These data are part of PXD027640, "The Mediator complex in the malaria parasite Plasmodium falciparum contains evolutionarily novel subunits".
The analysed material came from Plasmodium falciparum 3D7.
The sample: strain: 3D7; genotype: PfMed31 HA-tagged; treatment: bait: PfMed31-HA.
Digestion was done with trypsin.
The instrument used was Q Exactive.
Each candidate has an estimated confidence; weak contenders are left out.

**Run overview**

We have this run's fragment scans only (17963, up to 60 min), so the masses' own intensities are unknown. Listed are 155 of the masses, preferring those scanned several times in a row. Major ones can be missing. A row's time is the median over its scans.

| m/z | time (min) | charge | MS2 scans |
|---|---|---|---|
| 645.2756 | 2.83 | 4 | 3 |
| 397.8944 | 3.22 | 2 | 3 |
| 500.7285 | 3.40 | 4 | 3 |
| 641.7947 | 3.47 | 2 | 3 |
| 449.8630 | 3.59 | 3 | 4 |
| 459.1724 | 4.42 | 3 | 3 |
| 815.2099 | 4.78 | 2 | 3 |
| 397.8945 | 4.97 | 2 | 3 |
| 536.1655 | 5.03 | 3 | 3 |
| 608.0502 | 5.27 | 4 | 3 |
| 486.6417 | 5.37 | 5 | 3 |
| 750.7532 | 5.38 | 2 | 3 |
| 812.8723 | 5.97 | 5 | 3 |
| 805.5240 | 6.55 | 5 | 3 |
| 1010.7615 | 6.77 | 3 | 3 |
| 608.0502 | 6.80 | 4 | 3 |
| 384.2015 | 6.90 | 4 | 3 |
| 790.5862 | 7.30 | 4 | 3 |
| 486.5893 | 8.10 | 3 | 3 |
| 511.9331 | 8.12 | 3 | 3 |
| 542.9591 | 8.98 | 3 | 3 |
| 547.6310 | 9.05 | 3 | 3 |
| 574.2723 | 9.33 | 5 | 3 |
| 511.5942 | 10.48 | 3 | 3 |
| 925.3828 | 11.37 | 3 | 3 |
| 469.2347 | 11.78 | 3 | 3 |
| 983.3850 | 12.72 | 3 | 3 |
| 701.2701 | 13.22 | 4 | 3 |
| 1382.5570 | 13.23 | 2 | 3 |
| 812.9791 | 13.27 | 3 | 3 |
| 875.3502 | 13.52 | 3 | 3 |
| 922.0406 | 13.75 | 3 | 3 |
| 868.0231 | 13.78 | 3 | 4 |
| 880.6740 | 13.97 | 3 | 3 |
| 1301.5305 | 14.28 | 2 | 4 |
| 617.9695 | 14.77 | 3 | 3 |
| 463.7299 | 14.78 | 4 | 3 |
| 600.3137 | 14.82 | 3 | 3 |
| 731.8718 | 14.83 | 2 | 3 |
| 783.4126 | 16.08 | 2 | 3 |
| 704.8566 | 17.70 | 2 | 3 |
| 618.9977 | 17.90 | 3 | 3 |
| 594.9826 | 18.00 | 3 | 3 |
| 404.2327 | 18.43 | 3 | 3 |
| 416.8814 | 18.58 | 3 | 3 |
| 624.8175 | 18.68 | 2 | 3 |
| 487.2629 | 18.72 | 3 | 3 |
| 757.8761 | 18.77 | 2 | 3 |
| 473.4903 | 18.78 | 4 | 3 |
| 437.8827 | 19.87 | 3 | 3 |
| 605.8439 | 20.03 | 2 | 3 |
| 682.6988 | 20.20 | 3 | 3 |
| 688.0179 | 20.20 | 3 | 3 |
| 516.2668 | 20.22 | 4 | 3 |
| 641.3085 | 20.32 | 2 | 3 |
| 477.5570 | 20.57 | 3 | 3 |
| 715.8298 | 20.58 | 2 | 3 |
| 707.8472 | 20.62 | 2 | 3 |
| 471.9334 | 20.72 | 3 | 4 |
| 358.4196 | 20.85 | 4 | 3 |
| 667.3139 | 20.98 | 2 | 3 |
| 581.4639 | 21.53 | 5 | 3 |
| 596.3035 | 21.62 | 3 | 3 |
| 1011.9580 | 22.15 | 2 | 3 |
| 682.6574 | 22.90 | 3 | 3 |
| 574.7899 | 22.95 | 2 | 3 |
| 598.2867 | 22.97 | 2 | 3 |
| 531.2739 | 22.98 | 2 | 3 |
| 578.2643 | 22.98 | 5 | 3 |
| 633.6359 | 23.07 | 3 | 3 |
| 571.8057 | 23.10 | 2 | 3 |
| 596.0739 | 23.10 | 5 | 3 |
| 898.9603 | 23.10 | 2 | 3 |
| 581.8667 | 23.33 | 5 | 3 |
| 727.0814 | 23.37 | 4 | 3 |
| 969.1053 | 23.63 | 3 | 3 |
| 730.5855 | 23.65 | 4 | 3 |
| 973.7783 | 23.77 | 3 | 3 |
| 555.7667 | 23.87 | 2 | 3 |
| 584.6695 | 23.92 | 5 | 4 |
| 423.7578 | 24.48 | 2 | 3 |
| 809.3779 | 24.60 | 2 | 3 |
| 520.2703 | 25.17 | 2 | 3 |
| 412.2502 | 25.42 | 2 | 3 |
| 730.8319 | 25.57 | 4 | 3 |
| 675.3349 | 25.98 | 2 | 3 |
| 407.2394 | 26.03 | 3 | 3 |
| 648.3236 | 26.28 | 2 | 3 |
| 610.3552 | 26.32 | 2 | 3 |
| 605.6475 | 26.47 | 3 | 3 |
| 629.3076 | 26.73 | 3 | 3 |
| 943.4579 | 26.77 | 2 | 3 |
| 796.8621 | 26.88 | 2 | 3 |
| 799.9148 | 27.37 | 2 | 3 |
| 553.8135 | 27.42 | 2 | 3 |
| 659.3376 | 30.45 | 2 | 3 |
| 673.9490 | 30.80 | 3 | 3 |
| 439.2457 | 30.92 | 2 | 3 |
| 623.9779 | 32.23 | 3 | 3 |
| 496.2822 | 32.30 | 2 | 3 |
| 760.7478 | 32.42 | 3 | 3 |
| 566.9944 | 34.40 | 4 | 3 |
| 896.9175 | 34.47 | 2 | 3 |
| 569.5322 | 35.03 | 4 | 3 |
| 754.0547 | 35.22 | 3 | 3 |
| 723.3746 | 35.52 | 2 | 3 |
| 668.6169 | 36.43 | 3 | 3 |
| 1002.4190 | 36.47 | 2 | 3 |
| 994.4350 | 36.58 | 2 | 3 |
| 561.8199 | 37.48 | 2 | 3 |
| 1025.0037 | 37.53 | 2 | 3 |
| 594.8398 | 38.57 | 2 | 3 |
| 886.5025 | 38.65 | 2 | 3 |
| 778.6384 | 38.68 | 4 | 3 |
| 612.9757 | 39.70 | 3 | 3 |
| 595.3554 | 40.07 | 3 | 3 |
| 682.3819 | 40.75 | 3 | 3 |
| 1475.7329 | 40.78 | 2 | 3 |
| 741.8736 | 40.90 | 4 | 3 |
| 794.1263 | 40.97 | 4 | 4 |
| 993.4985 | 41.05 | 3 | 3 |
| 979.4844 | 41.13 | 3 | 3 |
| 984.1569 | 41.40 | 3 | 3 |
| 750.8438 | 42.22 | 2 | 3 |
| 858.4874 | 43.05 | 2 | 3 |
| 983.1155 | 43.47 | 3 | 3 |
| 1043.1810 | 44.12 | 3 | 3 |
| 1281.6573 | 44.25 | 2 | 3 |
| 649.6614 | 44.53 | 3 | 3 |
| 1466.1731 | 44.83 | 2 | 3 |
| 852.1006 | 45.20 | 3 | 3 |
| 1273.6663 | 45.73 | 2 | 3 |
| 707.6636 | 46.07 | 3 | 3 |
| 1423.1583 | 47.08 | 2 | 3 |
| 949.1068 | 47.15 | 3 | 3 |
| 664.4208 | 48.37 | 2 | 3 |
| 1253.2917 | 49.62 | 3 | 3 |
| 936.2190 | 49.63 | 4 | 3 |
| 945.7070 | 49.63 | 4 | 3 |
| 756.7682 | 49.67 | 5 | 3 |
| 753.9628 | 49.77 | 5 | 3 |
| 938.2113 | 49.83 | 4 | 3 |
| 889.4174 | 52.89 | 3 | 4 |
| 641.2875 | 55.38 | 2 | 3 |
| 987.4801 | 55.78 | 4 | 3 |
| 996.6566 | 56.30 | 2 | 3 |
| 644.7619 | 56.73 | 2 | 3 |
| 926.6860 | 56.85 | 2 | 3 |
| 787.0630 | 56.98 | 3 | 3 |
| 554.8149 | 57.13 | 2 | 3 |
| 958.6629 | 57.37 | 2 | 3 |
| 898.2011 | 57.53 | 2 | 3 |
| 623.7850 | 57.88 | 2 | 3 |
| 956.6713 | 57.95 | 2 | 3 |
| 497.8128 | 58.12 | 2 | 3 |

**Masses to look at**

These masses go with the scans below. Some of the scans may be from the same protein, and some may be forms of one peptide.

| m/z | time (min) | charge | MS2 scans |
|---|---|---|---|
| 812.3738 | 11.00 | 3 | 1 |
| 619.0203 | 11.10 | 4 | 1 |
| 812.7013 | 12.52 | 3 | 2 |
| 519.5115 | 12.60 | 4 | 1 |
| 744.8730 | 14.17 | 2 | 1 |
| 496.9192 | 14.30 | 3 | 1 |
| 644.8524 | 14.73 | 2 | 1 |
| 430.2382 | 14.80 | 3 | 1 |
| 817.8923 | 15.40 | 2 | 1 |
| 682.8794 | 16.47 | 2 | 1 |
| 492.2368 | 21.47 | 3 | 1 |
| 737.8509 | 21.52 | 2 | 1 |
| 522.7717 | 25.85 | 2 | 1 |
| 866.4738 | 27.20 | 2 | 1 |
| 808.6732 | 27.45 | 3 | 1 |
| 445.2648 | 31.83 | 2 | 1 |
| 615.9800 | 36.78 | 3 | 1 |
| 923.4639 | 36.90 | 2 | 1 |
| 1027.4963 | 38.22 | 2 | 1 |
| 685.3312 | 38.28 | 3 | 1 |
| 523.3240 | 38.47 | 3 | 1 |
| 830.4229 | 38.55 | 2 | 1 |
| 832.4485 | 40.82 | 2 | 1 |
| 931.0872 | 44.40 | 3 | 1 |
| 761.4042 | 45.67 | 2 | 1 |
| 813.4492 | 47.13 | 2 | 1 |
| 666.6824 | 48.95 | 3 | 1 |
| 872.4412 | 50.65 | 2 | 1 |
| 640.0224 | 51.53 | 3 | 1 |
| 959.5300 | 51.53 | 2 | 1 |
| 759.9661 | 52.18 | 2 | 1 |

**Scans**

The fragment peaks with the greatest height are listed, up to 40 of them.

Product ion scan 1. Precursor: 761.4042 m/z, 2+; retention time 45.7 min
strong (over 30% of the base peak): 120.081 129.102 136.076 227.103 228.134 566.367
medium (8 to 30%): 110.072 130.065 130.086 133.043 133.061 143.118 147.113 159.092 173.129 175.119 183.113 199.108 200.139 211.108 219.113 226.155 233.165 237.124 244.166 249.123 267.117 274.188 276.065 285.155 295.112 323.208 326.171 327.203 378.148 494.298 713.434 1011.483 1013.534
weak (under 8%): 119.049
Proposed peptides: {"INVALEC(+57.02)VESFLK": "90%"}
Source protein: General transcription factor IIH subunit (PF3D7_1314900, Q8IEG6)
Explained peaks:
y1+ 147.113
y4+ 494.298
y8+ 1011.483
b2+ 228.134
b3+ 327.203
y1-H2O+ 129.102
y1-NH3+ 130.086
b2-NH3+ 211.108
a2+ 200.139
int NVA 285.155
immonium F 120.081
immonium C(cam) 133.043

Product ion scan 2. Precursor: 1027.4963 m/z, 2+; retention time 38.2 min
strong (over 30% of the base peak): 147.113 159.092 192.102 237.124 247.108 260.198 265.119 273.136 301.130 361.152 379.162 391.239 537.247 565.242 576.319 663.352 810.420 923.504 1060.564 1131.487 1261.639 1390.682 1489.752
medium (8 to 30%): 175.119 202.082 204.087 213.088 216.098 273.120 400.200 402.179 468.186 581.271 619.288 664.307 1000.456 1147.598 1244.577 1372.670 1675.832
Proposed peptides: {"YTNWVENSHIFSGQMIK": "99%"}
Source protein: Ubiquitin-like protein, putative (PF3D7_0922100, Q8I2T2)
Explained peaks:
y1+ 147.113
y2+ 260.198
y3+ 391.239
y5+ 576.319
y6+ 663.352
y7+ 810.420
y8+ 923.504
y9+ 1060.564
y10+ 1147.598
y11+ 1261.639
y12+ 1390.682
y13+ 1489.752
y14+ 1675.832
b2+ 265.119
b3+ 379.162
b4+ 565.242
b5+ 664.307
b9+ 1131.487
b10+ 1244.577
y12-H2O+ 1372.670
b2-H2O+ 247.108
b3-H2O+ 361.152
a2+ 237.124
a4+ 537.247
int NS 202.082
int TN 216.098
int SGQ 273.120
int NW-CO 273.136
int NW 301.130
int NWV 400.200
int TNW 402.179
int ENSH 468.186
immonium W 159.092

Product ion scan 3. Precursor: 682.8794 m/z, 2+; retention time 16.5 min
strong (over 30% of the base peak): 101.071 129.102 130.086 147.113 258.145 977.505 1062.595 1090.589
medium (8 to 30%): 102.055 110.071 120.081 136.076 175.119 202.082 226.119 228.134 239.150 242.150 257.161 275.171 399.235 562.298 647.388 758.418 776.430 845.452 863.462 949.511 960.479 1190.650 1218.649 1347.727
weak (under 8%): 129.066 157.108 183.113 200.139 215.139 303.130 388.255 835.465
Proposed peptides: {"RLEYITSNLQK": "99%"}
Source protein: Nucleolar protein 5, putative (PF3D7_1008800, Q8IJV7)
Explained peaks:
y1+ 147.113
y2+ 275.171
y3+ 388.255
b3+ 399.235
b4+ 562.298
b6+ 776.430
b7+ 863.462
b8+ 977.505
b9+ 1090.589
b10+ 1218.649
y1-H2O+ 129.102
y1-NH3+ 130.086
y2-H2O+ 257.161
y2-NH3+ 258.145
y10-H2O+ 1190.650
b6-H2O+ 758.418
b7-H2O+ 845.452
b8-NH3+ 960.479
a7+ 835.465
a8+ 949.511
a9+ 1062.595
int NL-CO 200.139
int SN 202.082
int IT 215.139
int NL 228.134
int LQ 242.150
int TSN 303.130
immonium Q 101.071
immonium E 102.055
immonium Y 136.076

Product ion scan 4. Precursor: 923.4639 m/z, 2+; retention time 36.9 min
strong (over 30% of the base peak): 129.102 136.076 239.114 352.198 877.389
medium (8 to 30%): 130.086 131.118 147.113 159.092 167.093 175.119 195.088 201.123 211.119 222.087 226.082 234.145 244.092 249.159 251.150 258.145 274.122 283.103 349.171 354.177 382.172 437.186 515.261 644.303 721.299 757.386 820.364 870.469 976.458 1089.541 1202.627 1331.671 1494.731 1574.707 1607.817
Proposed peptides: {"THLYELLVGVNEEDSK": "99%"}
Source protein: Nucleolar protein 5, putative (PF3D7_1008800, Q8IJV7)
Explained peaks:
y1+ 147.113
y2+ 234.145
y3+ 349.171
y6+ 721.299
y7+ 820.364
y8+ 877.389
y9+ 976.458
y10+ 1089.541
y11+ 1202.627
y12+ 1331.671
y13+ 1494.731
y14+ 1607.817
b2+ 239.114
b3+ 352.198
b4+ 515.261
b5+ 644.303
b6+ 757.386
b7+ 870.469
y1-H2O+ 129.102
y1-NH3+ 130.086
a2+ 211.119
int NE-H2O 226.082
int NE 244.092
int HL 251.150
immonium Y 136.076

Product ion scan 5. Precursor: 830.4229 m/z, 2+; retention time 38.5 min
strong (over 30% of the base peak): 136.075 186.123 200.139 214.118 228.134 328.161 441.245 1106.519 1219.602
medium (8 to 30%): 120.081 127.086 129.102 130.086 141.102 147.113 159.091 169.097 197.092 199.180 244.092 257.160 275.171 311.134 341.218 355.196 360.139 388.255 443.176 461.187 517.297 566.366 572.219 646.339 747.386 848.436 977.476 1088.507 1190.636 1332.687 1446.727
Proposed peptides: {"NVNLLEETTEEIQK": "99%"}
Source protein: Nucleolar protein 5, putative (PF3D7_1008800, Q8IJV7)
Explained peaks:
y1+ 147.113
y2+ 275.171
y3+ 388.255
y4+ 517.297
y5+ 646.339
y6+ 747.386
y7+ 848.436
y8+ 977.476
y9+ 1106.519
y10+ 1219.602
y11+ 1332.687
y12+ 1446.727
b2+ 214.118
b3+ 328.161
b4+ 441.245
y1-H2O+ 129.102
y1-NH3+ 130.086
y2-H2O+ 257.160
y9-H2O+ 1088.507
b2-NH3+ 197.092
b3-NH3+ 311.134
a2+ 186.123
int NL-CO 200.139
int NL 228.134
int NLL 341.218
int EET 360.139
int EETT 461.187

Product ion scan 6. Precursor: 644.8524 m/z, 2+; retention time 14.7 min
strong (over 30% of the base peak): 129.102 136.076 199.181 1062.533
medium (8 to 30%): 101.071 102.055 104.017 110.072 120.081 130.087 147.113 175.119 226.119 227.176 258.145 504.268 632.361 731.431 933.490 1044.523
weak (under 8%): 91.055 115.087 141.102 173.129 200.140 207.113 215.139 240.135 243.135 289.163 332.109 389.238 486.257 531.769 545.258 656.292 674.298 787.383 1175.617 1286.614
Proposed peptides: {"LIESDVKDIEK": "99%"}
Source protein: Nucleolar protein 5, putative (PF3D7_1008800, Q8IJV7)
Explained peaks:
y1+ 147.113
y3+ 389.238
y4+ 504.268
y5+ 632.361
y6+ 731.431
y8+ 933.490
y9+ 1062.533
y9++ 531.769
y10+ 1175.617
b2+ 227.176
y1-H2O+ 129.102
y1-NH3+ 130.087
y2-H2O+ 258.145
y4-H2O+ 486.257
y9-H2O+ 1044.523
a2+ 199.181
int IE-CO 215.139
int IE 243.135
int ESD 332.109
immonium E 102.055

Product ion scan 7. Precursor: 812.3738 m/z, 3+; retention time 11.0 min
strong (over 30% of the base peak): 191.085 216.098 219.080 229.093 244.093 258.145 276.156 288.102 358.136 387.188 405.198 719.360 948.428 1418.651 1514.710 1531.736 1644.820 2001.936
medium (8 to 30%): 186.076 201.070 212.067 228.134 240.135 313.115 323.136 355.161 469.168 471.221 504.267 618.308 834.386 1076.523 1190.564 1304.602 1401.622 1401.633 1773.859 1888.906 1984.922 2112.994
Proposed peptides: {"MSSQNNEIINNNKNDTNVEEK": "99%"}
Source protein: Ubiquitin-like protein, putative (PF3D7_0922100, Q8I2T2)
Explained peaks:
y2+ 276.156
y3+ 405.198
y4+ 504.267
y5+ 618.308
y6+ 719.360
y7+ 834.386
y8+ 948.428
y9+ 1076.523
y10+ 1190.564
y11+ 1304.602
y12+ 1418.651
y13+ 1531.736
y14+ 1644.820
y15+ 1773.859
y17+ 2001.936
b2+ 219.080
y2-H2O+ 258.145
y3-H2O+ 387.188
y12-NH3+ 1401.622
y13-NH3+ 1514.710
y17-NH3+ 1984.922
y18-NH3+ 2112.994
b2-H2O+ 201.070
b3-H2O+ 288.102
a2+ 191.085
int SQ 216.098
int IN 228.134
int NN 229.093
int NE 244.093
int NNE 358.136
int NNEI 471.221

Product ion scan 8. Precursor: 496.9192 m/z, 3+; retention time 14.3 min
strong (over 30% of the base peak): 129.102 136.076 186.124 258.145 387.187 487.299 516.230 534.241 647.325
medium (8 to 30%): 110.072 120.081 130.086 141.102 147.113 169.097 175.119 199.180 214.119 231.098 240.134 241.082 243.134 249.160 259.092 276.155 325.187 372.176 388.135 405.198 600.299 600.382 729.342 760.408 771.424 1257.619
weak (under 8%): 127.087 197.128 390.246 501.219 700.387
Proposed peptides: {"NVKEEEILEEEK": "99%"}
Source protein: Ubiquitin-like protein, putative (PF3D7_0922100, Q8I2T2)
Explained peaks:
y1+ 147.113
y2+ 276.155
y3+ 405.198
y4+ 534.241
y5+ 647.325
y6+ 760.408
b2+ 214.119
b5+ 600.299
b6+ 729.342
y1-H2O+ 129.102
y1-NH3+ 130.086
y2-H2O+ 258.145
y3-H2O+ 387.187
y4-H2O+ 516.230
y10-H2O+ 1257.619
b3-NH3+ 325.187
a2+ 186.124
int EE-CO 231.098
int EE-H2O 241.082
int EI 243.134
int EE 259.092
int EEI 372.176
int EEE 388.135
int EEEI 501.219

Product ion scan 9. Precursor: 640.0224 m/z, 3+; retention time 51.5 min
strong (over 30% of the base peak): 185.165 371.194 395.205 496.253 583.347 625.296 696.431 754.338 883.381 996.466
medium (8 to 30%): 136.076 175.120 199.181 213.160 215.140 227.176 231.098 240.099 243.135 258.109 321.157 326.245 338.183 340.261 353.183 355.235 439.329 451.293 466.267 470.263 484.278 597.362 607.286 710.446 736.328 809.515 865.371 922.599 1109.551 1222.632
Proposed peptides: {"VIEQLLLLLEEETGYR": "99%"}
Source protein: Ubiquitin-like protein, putative (PF3D7_0922100, Q8I2T2)
Explained peaks:
y1+ 175.120
y2+ 338.183
y3+ 395.205
y4+ 496.253
y5+ 625.296
y6+ 754.338
y7+ 883.381
y8+ 996.466
y9+ 1109.551
y10+ 1222.632
b2+ 213.160
b4+ 470.263
b5+ 583.347
b6+ 696.431
b7+ 809.515
b8+ 922.599
y2-NH3+ 321.157
y5-H2O+ 607.286
y6-H2O+ 736.328
y7-H2O+ 865.371
a2+ 185.165
int LL-CO 199.181
int IE-CO 215.140
int LL 227.176
int ET 231.098
int EQ-H2O 240.099
int IE 243.135
int EQ 258.109
int LLL 340.261
int IEQ-H2O 353.183
int QLL 355.235
int IEQ 371.194
int IEQL 484.278
immonium Y 136.076

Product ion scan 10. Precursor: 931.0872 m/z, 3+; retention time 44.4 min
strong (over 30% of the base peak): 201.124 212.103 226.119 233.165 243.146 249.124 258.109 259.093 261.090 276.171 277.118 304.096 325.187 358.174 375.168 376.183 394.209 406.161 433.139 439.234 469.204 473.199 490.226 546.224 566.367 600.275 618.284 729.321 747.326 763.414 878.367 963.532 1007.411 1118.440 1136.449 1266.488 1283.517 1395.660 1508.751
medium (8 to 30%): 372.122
Proposed peptides: {"FKYPNLSLC(+71.04)EELFEEMEQNKDN": "70%"}
Source protein: Ubiquitin-like protein, putative (PF3D7_0922100, Q8I2T2), if the peptide is right
Explained peaks:
y3+ 376.183
y4+ 490.226
y5+ 618.284
y6+ 747.326
y7+ 878.367
y8+ 1007.411
y9+ 1136.449
y10+ 1283.517
b2+ 276.171
b3+ 439.234
b6+ 763.414
b8+ 963.532
b11+ 1395.660
b12+ 1508.751
y3-H2O+ 358.174
y4-NH3+ 473.199
y5-H2O+ 600.275
y6-H2O+ 729.321
y9-H2O+ 1118.440
y10-NH3+ 1266.488
int LS 201.124
int PN 212.103
int NK 243.146
int FE-CO 249.124
int EQ 258.109
int EE 259.093
int EM 261.090
int FE 277.118
int C(+71.04)E 304.096
int PNL 325.187
int YPN 375.168
int FEE 406.161
int C(+71.04)EE 433.139
int LC(+71.04)EE 546.224

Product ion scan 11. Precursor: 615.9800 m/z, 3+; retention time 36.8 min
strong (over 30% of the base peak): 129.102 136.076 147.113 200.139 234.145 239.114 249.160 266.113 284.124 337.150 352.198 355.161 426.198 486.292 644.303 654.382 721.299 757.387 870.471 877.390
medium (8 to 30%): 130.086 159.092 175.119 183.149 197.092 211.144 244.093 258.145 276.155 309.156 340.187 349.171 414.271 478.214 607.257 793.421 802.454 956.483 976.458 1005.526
Same neutral mass as scan 4, at another charge and at about the same time. The peaks in common include scan 4's b6+, b7+, y1+, y2+, y3+, y6+, y8+ and y9+.
Proposed peptides: {"THLYELLVGVNEEDSK": "99%"}
Source protein: Nucleolar protein 5, putative (PF3D7_1008800, Q8IJV7)
Explained peaks:
y1+ 147.113
y2+ 234.145
y3+ 349.171
y4+ 478.214
y5+ 607.257
y6+ 721.299
y8+ 877.390
y9+ 976.458
b2+ 239.114
b3+ 352.198
b5+ 644.303
b6+ 757.387
b7+ 870.471
y1-H2O+ 129.102
y1-NH3+ 130.086
int NE 244.093
immonium Y 136.076

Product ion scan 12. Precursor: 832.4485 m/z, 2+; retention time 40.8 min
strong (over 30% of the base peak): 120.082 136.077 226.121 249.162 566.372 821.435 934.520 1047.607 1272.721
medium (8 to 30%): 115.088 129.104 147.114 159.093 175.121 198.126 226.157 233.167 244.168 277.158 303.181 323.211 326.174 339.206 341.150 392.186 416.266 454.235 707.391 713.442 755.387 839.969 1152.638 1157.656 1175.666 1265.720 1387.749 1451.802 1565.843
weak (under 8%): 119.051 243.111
Proposed peptides: {"YIDPQLLNQYIQR": "90%"}
Source protein: Protein MAM3, putative (PF3D7_0932100, C0H584)
Explained peaks:
y1+ 175.121
y2+ 303.181
y3+ 416.266
y5+ 707.391
y6+ 821.435
y7+ 934.520
y8+ 1047.607
y9+ 1175.666
y10+ 1272.721
y11+ 1387.749
b2+ 277.158
b3+ 392.186
a2+ 249.162
int PQ-CO 198.126
int PQ 226.121
int NQ 243.111
int IDP 326.174
int PQL 339.206
int DPQ 341.150
int IDPQ 454.235
immonium Y 136.077

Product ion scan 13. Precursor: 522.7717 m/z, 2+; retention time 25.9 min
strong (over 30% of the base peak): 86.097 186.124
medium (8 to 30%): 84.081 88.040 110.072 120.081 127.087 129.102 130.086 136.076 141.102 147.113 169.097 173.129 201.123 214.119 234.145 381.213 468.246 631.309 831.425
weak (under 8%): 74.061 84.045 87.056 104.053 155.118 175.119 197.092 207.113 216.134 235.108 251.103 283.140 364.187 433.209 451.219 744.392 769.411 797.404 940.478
Proposed peptides: {"NVSLYSFSK": "99%"}
Source protein: Nucleolar protein 5, putative (PF3D7_1008800, Q8IJV7)
Explained peaks:
y1+ 147.113
y2+ 234.145
y3+ 381.213
y4+ 468.246
y5+ 631.309
y6+ 744.392
y7+ 831.425
b2+ 214.119
y1-H2O+ 129.102
y1-NH3+ 130.086
y2-H2O+ 216.134
y3-NH3+ 364.187
y4-NH3+ 451.219
b2-NH3+ 197.092
b3-H2O+ 283.140
a1+ 87.056
a2+ 186.124
int SL-CO 173.129
int SL 201.123
int SF-CO 207.113
int SF 235.108
int YS 251.103
immonium K-NH3 84.081
immonium L/I 86.097
immonium F 120.081
immonium Y 136.076

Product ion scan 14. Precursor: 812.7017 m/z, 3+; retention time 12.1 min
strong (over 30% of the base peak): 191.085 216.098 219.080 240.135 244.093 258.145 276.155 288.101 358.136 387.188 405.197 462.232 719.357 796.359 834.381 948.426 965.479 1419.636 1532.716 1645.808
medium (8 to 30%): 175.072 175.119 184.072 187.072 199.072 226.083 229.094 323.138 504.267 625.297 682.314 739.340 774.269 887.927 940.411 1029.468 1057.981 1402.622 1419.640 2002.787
Proposed peptides: {"MSSQNNEIINN(+0.98)NKNDTNVEEK": "35%", "MSSQNNEIINNN(+0.98)KNDTNVEEK": "30%", "MSSQNNEIIN(+0.98)NNKNDTNVEEK": "30%"}
Same sequence; the site is what is uncertain.
Source protein: Ubiquitin-like protein, putative (PF3D7_0922100, Q8I2T2)
Explained peaks for the first candidate:
y2+ 276.155
y3+ 405.197
y4+ 504.267
y6+ 719.357
y7+ 834.381
y8+ 948.426
y12+ 1419.636
y13+ 1532.716
y14+ 1645.808
y15++ 887.927
b2+ 219.080
y2-H2O+ 258.145
y3-H2O+ 387.188
b3-H2O+ 288.101
b7-NH3+ 774.269
a2+ 191.085
int SS 175.072
int SQ 216.098
int NE-H2O 226.083
int NN 229.094
int NE 244.093
int NNE 358.136

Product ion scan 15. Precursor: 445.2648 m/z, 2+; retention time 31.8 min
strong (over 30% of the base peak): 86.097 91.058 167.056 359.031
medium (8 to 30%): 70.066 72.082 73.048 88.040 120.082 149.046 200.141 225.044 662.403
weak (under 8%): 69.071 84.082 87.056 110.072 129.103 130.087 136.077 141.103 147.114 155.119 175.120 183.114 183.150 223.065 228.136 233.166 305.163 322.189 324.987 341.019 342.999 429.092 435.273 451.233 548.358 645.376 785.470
Proposed peptides: {"NINILFR": "90%"}
Source protein: Protein MAM3, putative (PF3D7_0932100, C0H584)
Explained peaks:
y1+ 175.120
y2+ 322.189
y3+ 435.273
y4+ 548.358
y5+ 662.403
b2+ 228.136
y2-NH3+ 305.163
y5-NH3+ 645.376
a1+ 87.056
a2+ 200.141
immonium L/I 86.097
immonium F 120.082

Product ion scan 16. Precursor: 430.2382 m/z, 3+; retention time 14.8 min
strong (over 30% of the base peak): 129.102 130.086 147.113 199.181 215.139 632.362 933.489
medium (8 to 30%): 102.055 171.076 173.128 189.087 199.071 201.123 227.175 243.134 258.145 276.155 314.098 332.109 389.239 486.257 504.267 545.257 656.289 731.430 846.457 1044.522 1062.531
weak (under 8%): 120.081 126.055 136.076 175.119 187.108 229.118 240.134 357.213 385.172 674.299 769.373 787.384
Same neutral mass as scan 6, at another charge and at about the same time. Shared peaks include that scan's b2+, y1+, y3+, y4+, y5+, y6+, y8+ and y9+.
Proposed peptides: {"LIESDVKDIEK": "99%"}
Source protein: Nucleolar protein 5, putative (PF3D7_1008800, Q8IJV7)
Explained peaks:
y1+ 147.113
y2+ 276.155
y3+ 389.239
y4+ 504.267
y5+ 632.362
y6+ 731.430
y7+ 846.457
y8+ 933.489
y9+ 1062.531
b2+ 227.175
y1-H2O+ 129.102
y1-NH3+ 130.086
y2-H2O+ 258.145
y4-H2O+ 486.257
y6-H2O++ 357.213
y9-H2O+ 1044.522
a2+ 199.181
int DI-CO 201.123
int IE-CO 215.139
int DI 229.118
int IE 243.134
int ESD-H2O 314.098
int ESD 332.109
immonium E 102.055

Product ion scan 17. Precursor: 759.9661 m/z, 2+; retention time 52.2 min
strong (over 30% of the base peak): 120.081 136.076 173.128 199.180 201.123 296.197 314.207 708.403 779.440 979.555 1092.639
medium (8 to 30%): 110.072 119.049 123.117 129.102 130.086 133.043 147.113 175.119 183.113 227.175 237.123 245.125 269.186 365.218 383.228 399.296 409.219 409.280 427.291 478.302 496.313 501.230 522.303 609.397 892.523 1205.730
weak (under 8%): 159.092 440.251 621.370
Proposed peptides: {"ISLILSLASVIFSR": "99%"}
Source protein: Ubiquitin-like protein, putative (PF3D7_0922100, Q8I2T2)
Explained peaks:
y1+ 175.119
y3+ 409.219
y4+ 522.303
y5+ 621.370
y6+ 708.403
y7+ 779.440
y8+ 892.523
y9+ 979.555
y10+ 1092.639
y11+ 1205.730
b2+ 201.123
b3+ 314.207
b4+ 427.291
y2-NH3+ 245.125
b2-H2O+ 183.113
b3-H2O+ 296.197
b4-H2O+ 409.280
b6-H2O+ 609.397
a2+ 173.128
a4+ 399.296
int LI-CO 199.180
int LI 227.175
immonium F 120.081

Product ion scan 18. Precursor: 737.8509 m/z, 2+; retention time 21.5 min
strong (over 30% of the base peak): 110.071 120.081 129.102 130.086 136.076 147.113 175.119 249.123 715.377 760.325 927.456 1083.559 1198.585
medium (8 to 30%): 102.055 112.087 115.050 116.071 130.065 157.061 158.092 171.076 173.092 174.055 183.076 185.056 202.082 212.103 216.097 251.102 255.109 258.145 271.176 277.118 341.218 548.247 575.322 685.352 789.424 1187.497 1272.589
Proposed peptides: {"FEDRPDYTYLR": "99%"}
Source protein: Casein kinase I (CK1, Q8IHZ9)
Explained peaks:
y1+ 175.119
y5+ 715.377
y7+ 927.456
y8+ 1083.559
y9+ 1198.585
b2+ 277.118
b4+ 548.247
b6+ 760.325
b9+ 1187.497
y1-NH3+ 158.092
y2-NH3+ 271.176
a2+ 249.123
immonium E 102.055
immonium R-NH3 112.087
immonium F 120.081
immonium Y 136.076

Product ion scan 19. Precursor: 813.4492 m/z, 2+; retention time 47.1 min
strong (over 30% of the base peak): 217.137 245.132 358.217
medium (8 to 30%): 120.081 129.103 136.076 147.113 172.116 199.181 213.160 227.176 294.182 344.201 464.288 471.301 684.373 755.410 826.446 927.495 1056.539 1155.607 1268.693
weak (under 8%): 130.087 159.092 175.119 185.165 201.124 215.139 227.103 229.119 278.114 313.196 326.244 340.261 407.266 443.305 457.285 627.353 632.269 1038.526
Proposed peptides: {"MLILVETAAGYGLFK": "99%"}
Source protein: Nucleolar protein 5, putative (PF3D7_1008800, Q8IJV7)
Explained peaks:
y1+ 147.113
y2+ 294.182
y3+ 407.266
y4+ 464.288
y5+ 627.353
y6+ 684.373
y7+ 755.410
y8+ 826.446
y9+ 927.495
y10+ 1056.539
y11+ 1155.607
y12+ 1268.693
b2+ 245.132
b3+ 358.217
b4+ 471.301
y1-H2O+ 129.103
y1-NH3+ 130.087
y10-H2O+ 1038.526
a2+ 217.137
a4+ 443.305
int LV-CO 185.165
int LI-CO 199.181
int VE-CO 201.124
int LV 213.160
int LI 227.176
int VE 229.119
int GYG 278.114
int ILV 326.244
int LIL 340.261
immonium F 120.081
immonium Y 136.076

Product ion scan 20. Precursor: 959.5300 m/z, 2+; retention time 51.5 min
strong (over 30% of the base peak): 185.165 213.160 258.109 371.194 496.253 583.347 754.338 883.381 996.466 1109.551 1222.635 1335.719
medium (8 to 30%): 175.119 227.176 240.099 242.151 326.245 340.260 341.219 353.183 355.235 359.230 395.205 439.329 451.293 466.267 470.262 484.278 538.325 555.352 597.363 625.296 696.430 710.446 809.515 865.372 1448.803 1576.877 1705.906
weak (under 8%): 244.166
The same neutral mass as scan 9, at another charge and at about the same time. The peaks in common include that scan's y3+, y4+, y5+, y6+, y7+, y8+, y9+ and y10+.
Proposed peptides: {"VIEQLLLLLEEETGYR": "99%"}
Source protein: Ubiquitin-like protein, putative (PF3D7_0922100, Q8I2T2)
Explained peaks:
y1+ 175.119
y3+ 395.205
y4+ 496.253
y5+ 625.296
y6+ 754.338
y7+ 883.381
y8+ 996.466
y9+ 1109.551
y10+ 1222.635
y11+ 1335.719
y12+ 1448.803
y14+ 1705.906
b2+ 213.160
b4+ 470.262
b5+ 583.347
b6+ 696.430
b7+ 809.515
y7-H2O+ 865.372
a2+ 185.165
a5+ 555.352
int LL 227.176
int EQ-H2O 240.099
int QL 242.151
int EQ 258.109
int LLL 340.260
int IEQ-H2O 353.183
int QLL 355.235
int IEQ 371.194
int IEQL 484.278

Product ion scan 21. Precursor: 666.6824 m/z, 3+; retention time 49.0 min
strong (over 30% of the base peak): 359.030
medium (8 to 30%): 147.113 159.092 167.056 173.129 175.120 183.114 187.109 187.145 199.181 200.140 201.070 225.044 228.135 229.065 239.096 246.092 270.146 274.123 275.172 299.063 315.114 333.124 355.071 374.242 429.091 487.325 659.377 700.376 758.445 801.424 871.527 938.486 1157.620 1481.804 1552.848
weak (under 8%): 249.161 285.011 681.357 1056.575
Proposed peptides: no confident match

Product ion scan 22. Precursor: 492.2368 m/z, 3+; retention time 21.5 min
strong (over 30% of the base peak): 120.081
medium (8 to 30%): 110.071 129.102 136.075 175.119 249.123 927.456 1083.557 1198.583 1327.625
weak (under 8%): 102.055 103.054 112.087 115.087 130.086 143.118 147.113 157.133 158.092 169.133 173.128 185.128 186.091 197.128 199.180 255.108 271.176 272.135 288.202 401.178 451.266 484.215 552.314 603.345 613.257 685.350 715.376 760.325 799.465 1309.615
The same neutral mass as scan 18, in a different charge state and at about the same time. The peaks in common include that scan's b6+, y1+, y5+, y7+, y8+ and y9+.
Proposed peptides: {"FEDRPDYTYLR": "99%"}
Source protein: Casein kinase I (CK1, Q8IHZ9)
Explained peaks:
y1+ 175.119
y2+ 288.202
y3+ 451.266
y4+ 552.314
y5+ 715.376
y7+ 927.456
y8+ 1083.557
y9+ 1198.583
y10+ 1327.625
b6+ 760.325
y1-NH3+ 158.092
y2-NH3+ 271.176
y10-H2O+ 1309.615
a2+ 249.123
int DR 272.135
int EDR 401.178
int DRPD 484.215
immonium E 102.055
immonium R-NH3 112.087
immonium F 120.081
immonium Y 136.075

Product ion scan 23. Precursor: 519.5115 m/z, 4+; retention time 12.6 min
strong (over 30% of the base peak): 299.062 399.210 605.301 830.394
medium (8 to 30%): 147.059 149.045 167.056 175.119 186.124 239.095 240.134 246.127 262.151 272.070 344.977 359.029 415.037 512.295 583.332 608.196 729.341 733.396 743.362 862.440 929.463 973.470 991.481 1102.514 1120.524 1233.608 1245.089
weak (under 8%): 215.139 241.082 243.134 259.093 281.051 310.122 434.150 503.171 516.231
Relative to scan 8, the neutral mass is about 586.28 Da heavier. Recurring here: scan 8's b6+. Shifted by that mass: that scan's y1+ to 733.396 (y6+ here), y2+ to 862.440 (y7+ here), y3+ to 991.481 (y8+ here), y4+ to 1120.524 (y9+ here), y5+ to 1233.608 (y10+ here).
Proposed peptides: {"NVKEEEILEEEKSTNQR": "99%"}
Source protein: Ubiquitin-like protein, putative (PF3D7_0922100, Q8I2T2)
Explained peaks:
y1+ 175.119
y5+ 605.301
y6+ 733.396
y7+ 862.440
y8+ 991.481
y9+ 1120.524
y10+ 1233.608
b6+ 729.341
y3-H2O+ 399.210
y8-H2O+ 973.470
y9-H2O+ 1102.514
a2+ 186.124
int KEEE 516.231

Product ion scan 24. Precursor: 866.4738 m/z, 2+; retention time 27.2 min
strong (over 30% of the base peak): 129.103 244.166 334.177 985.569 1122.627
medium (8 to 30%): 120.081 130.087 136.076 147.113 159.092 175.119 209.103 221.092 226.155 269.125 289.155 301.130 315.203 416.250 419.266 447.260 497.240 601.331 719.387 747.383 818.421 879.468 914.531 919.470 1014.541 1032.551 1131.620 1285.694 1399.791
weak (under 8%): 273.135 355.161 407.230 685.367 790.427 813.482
Proposed peptides: {"YGLIYHATLVGQTAPK": "99%"}
Source protein: Nucleolar protein 5, putative (PF3D7_1008800, Q8IJV7)
Explained peaks:
y1+ 147.113
y2+ 244.166
y3+ 315.203
y4+ 416.250
y6+ 601.331
y8+ 813.482
y9+ 914.531
y10+ 985.569
y11+ 1122.627
y12+ 1285.694
b2+ 221.092
b3+ 334.177
b4+ 447.260
b6+ 747.383
b7+ 818.421
b8+ 919.470
b9+ 1032.551
b10+ 1131.620
y1-H2O+ 129.103
y1-NH3+ 130.087
y2-H2O+ 226.155
b9-H2O+ 1014.541
a4+ 419.266
a6+ 719.387
a7+ 790.427
int HA 209.103
int YH-CO 273.135
int YH 301.130
immonium Y 136.076

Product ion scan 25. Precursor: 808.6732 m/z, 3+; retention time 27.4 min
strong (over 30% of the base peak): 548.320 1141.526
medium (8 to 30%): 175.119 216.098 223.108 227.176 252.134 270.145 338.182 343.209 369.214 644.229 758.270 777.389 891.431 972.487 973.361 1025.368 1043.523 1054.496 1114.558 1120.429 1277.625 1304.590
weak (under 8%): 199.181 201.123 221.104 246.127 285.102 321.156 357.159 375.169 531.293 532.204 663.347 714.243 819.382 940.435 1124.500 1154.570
Proposed peptides: {"M(+15.99)HNNMNTNFYSYNNDPIYR": "95%"}
Source protein: Ubiquitin-like protein, putative (PF3D7_0922100, Q8I2T2)
Explained peaks:
y1+ 175.119
y2+ 338.182
y4+ 548.320
y5+ 663.347
y6+ 777.389
y7+ 891.431
y8+ 1054.496
y9+ 1141.526
y10+ 1304.590
b2+ 285.102
b5+ 644.229
b6+ 758.270
b8+ 973.361
b9+ 1120.429
y2-NH3+ 321.156
y4-NH3+ 531.293
y9-NH3+ 1124.500
b2-CH4SO+ 221.104
int NT 216.098

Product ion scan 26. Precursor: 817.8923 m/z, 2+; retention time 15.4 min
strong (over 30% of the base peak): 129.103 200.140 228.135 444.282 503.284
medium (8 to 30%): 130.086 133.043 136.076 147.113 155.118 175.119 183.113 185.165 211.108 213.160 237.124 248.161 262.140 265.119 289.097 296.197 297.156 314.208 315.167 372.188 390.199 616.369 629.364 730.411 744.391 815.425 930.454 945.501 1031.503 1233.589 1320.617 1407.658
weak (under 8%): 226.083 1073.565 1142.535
Proposed peptides: {"NLSSC(+57.02)QSQNIIQDK": "99%"}
Source protein: Protein MAM3, putative (PF3D7_0932100, C0H584)
Explained peaks:
y1+ 147.113
y2+ 262.140
y3+ 390.199
y4+ 503.284
y5+ 616.369
y6+ 730.411
y8+ 945.501
y9+ 1073.565
y10+ 1233.589
y11+ 1320.617
y12+ 1407.658
b2+ 228.135
b3+ 315.167
y1-H2O+ 129.103
y1-NH3+ 130.086
y3-H2O+ 372.188
b2-NH3+ 211.108
b3-H2O+ 297.156
a2+ 200.140
int C(+57.02)Q 289.097
immonium C(cam) 133.043

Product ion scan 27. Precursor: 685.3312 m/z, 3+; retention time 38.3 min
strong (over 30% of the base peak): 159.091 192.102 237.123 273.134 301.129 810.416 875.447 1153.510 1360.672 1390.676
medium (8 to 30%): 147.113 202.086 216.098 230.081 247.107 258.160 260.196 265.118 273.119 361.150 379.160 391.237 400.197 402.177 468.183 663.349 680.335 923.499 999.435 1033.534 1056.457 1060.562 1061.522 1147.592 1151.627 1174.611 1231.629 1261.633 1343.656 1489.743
Same neutral mass as scan 2, at another charge and at about the same time. Shared peaks include scan 2's y6+, y7+, y8+, y9+, y10+, y11+, y12+ and y13+.
Proposed peptides: {"YTNWVENSHIFSGQMIK": "99%"}
Source protein: Ubiquitin-like protein, putative (PF3D7_0922100, Q8I2T2)
Explained peaks:
y1+ 147.113
y2+ 260.196
y3+ 391.237
y6+ 663.349
y7+ 810.416
y8+ 923.499
y9+ 1060.562
y10+ 1147.592
y11+ 1261.633
y12+ 1390.676
y13+ 1489.743
b2+ 265.118
b3+ 379.160
b2-H2O+ 247.107
b3-H2O+ 361.150
a2+ 237.123
int TN 216.098
int SGQ 273.119
int NW-CO 273.134
int NW 301.129
int NWV 400.197
int TNW 402.177
int ENSH 468.183
immonium W 159.091

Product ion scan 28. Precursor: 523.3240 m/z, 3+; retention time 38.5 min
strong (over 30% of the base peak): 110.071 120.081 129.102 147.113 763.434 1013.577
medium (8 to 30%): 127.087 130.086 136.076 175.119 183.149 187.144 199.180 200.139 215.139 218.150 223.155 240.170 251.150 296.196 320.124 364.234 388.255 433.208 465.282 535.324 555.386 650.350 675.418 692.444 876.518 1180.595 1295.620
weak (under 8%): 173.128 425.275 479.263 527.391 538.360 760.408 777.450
Proposed peptides: {"KVTLIHIIDFGLAK": "99%"}
Source protein: Casein kinase I (CK1, Q8IHZ9)
Explained peaks:
y1+ 147.113
y2+ 218.150
y4+ 388.255
y5+ 535.324
y6+ 650.350
y7+ 763.434
y8+ 876.518
y9+ 1013.577
b5+ 555.386
b6+ 692.444
y1-H2O+ 129.102
y1-NH3+ 130.086
y2-H2O+ 200.139
b4-NH3+ 425.275
b5-NH3+ 538.360
b6-NH3+ 675.418
a5+ 527.391
int TL-CO 187.144
int TL 215.139
int IH-CO 223.155
int IH 251.150
int DFG 320.124
int LIH 364.234
int IDFG 433.208
int TLIH 465.282
int HIID 479.263
immonium H 110.071
immonium F 120.081

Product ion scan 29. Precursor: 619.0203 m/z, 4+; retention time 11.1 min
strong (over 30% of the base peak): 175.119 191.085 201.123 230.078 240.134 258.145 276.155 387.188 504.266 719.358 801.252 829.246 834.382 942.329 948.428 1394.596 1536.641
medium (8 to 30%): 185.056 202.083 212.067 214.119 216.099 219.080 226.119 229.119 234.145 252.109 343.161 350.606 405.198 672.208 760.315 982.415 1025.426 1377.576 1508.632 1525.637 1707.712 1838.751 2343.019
Proposed peptides: {"MSSQNNEIINNNKNDTNVEEK with a calcium ion in place of two protons (+37.947 Da); the site is not settled": "40%"}
Source protein: Ubiquitin-like protein, putative (PF3D7_0922100, Q8I2T2), if the peptide is right
Explained peaks:
y2+ 276.155
y3+ 405.198
y4+ 504.266
y6+ 719.358
y7+ 834.382
y8+ 948.428
b2+ 219.080
b7+ 829.246
b8+ 942.329
b13+ 1525.637
y2-H2O+ 258.145
y3-H2O+ 387.188
a2+ 191.085
a7+ 801.252
int VE-CO 201.123
int ND-CO 202.083
int NV 214.119
int SQ 216.099
int VE 229.119
int ND 230.078
int NVE 343.161

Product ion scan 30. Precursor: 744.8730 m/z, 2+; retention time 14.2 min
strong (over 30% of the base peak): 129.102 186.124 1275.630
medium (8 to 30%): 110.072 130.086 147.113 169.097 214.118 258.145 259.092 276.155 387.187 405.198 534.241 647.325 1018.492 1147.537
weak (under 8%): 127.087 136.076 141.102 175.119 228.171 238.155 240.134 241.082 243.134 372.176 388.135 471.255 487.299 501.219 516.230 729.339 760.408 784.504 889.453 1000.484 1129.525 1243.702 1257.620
Same neutral mass as scan 8, in a different charge state and at about the same time. The peaks in common include that scan's b2+, b6+, y1+, y2+, y3+, y4+, y5+ and y6+.
Proposed peptides: {"NVKEEEILEEEK": "99%"}
Source protein: Ubiquitin-like protein, putative (PF3D7_0922100, Q8I2T2)
Explained peaks:
y1+ 147.113
y2+ 276.155
y3+ 405.198
y4+ 534.241
y5+ 647.325
y6+ 760.408
y7+ 889.453
y8+ 1018.492
y9+ 1147.537
y10+ 1275.630
b2+ 214.118
b4+ 471.255
b6+ 729.339
y1-H2O+ 129.102
y1-NH3+ 130.086
y2-H2O+ 258.145
y3-H2O+ 387.187
y4-H2O+ 516.230
y8-H2O+ 1000.484
y9-H2O+ 1129.525
y10-H2O+ 1257.620
a2+ 186.124
int VK 228.171
int EE-H2O 241.082
int EI 243.134
int EE 259.092
int EEI 372.176
int EEE 388.135
int EEEI 501.219

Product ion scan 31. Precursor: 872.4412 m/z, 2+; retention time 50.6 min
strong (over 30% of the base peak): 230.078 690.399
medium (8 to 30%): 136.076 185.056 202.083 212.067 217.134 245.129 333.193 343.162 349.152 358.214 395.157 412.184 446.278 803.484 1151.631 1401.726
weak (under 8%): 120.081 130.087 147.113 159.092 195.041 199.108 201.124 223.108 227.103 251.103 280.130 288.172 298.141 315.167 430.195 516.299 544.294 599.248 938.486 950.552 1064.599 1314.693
Proposed peptides: {"DNISYSNFLPFLWK": "99%"}
Source protein: Ubiquitin-like protein, putative (PF3D7_0922100, Q8I2T2)
Explained peaks:
y1+ 147.113
y2+ 333.193
y3+ 446.278
y5+ 690.399
y6+ 803.484
y7+ 950.552
y8+ 1064.599
y9+ 1151.631
y10+ 1314.693
y11+ 1401.726
b2+ 230.078
b3+ 343.162
b4+ 430.195
y1-NH3+ 130.087
b2-H2O+ 212.067
b4-H2O+ 412.184
a2+ 202.083
a3+ 315.167
int IS 201.124
int PF-CO 217.134
int SY-CO 223.108
int PF 245.129
int SY 251.103
int SNF 349.152
int FLP 358.214
int PFLW 544.294
immonium F 120.081
immonium Y 136.076
immonium W 159.092

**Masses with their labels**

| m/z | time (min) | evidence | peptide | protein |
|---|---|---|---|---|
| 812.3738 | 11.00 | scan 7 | MSSQNNEIINNNKNDTNVEEK | Ubiquitin-like protein, putative (Q8I2T2) |
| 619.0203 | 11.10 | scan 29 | MSSQNNEIINNNKNDTNVEEK with a calcium ion in place of two protons (+37.947 Da); the site is not settled (only a guess) | Ubiquitin-like protein, putative (Q8I2T2), if the peptide is right |
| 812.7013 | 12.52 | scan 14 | MSSQNNEIINN(+0.98)NKNDTNVEEK (site uncertain) | Ubiquitin-like protein, putative (Q8I2T2) |
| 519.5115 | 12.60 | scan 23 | NVKEEEILEEEKSTNQR | Ubiquitin-like protein, putative (Q8I2T2) |
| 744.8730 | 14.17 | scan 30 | NVKEEEILEEEK | Ubiquitin-like protein, putative (Q8I2T2) |
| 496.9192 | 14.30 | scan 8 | NVKEEEILEEEK | Ubiquitin-like protein, putative (Q8I2T2) |
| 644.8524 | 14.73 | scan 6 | LIESDVKDIEK | Nucleolar protein 5, putative (Q8IJV7) |
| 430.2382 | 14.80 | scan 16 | LIESDVKDIEK | Nucleolar protein 5, putative (Q8IJV7) |
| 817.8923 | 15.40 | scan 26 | NLSSC(+57.02)QSQNIIQDK | Protein MAM3, putative (C0H584) |
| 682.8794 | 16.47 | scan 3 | RLEYITSNLQK | Nucleolar protein 5, putative (Q8IJV7) |
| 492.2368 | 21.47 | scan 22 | FEDRPDYTYLR | CK1 |
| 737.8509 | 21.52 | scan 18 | FEDRPDYTYLR | CK1 |
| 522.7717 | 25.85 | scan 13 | NVSLYSFSK | Nucleolar protein 5, putative (Q8IJV7) |
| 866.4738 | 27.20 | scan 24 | YGLIYHATLVGQTAPK | Nucleolar protein 5, putative (Q8IJV7) |
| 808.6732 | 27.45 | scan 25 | M(+15.99)HNNMNTNFYSYNNDPIYR | Ubiquitin-like protein, putative (Q8I2T2) |
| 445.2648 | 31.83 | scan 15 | NINILFR | Protein MAM3, putative (C0H584) |
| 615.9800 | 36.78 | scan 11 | THLYELLVGVNEEDSK | Nucleolar protein 5, putative (Q8IJV7) |
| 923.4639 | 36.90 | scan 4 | THLYELLVGVNEEDSK | Nucleolar protein 5, putative (Q8IJV7) |
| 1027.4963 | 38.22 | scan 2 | YTNWVENSHIFSGQMIK | Ubiquitin-like protein, putative (Q8I2T2) |
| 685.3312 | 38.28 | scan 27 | YTNWVENSHIFSGQMIK | Ubiquitin-like protein, putative (Q8I2T2) |
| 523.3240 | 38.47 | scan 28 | KVTLIHIIDFGLAK | CK1 |
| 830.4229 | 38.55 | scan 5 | NVNLLEETTEEIQK | Nucleolar protein 5, putative (Q8IJV7) |
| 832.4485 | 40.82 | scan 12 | YIDPQLLNQYIQR | Protein MAM3, putative (C0H584) |
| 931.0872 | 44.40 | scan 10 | FKYPNLSLC(+71.04)EELFEEMEQNKDN (uncertain) | Ubiquitin-like protein, putative (Q8I2T2), if the peptide is right |
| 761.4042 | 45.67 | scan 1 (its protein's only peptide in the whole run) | INVALEC(+57.02)VESFLK | General transcription factor IIH subunit (Q8IEG6) (rests on one peptide) |
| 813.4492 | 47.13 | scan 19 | MLILVETAAGYGLFK | Nucleolar protein 5, putative (Q8IJV7) |
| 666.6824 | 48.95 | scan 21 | unknown | - |
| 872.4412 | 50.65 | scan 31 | DNISYSNFLPFLWK | Ubiquitin-like protein, putative (Q8I2T2) |
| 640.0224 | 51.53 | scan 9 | VIEQLLLLLEEETGYR | Ubiquitin-like protein, putative (Q8I2T2) |
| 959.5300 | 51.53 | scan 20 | VIEQLLLLLEEETGYR | Ubiquitin-like protein, putative (Q8I2T2) |
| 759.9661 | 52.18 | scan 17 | ISLILSLASVIFSR | Ubiquitin-like protein, putative (Q8I2T2) |

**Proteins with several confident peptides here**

- Scans 2, 7, 8, 9, 14, 17, 20, 23, 25, 27, 30 and 31: 8 peptides of Ubiquitin-like protein, putative (PF3D7_0922100, Q8I2T2). These scans cover residues 311-327, 820-835, 891-904, 953-971, 1253-1273, 1427-1443 and 1463-1476 of its 1542 residues. Scans 10 and 29 may belong here too.
- Scans 3, 4, 5, 6, 11, 13, 16, 19 and 24: 7 peptides of Nucleolar protein 5, putative (PF3D7_1008800, Q8IJV7). These scans cover residues 1-15, 21-31, 42-50, 124-139, 222-235, 341-356 and 397-407 of its 469 residues.
- Scans 12, 15 and 26: 3 peptides of Protein MAM3, putative (PF3D7_0932100, C0H584). These scans cover residues 1072-1084, 1116-1129 and 1218-1224 of its 1274 residues.
- Scans 18, 22 and 28: 2 peptides of Casein kinase I (CK1, Q8IHZ9). These scans cover residues 141-154 and 260-270 of its 324 residues.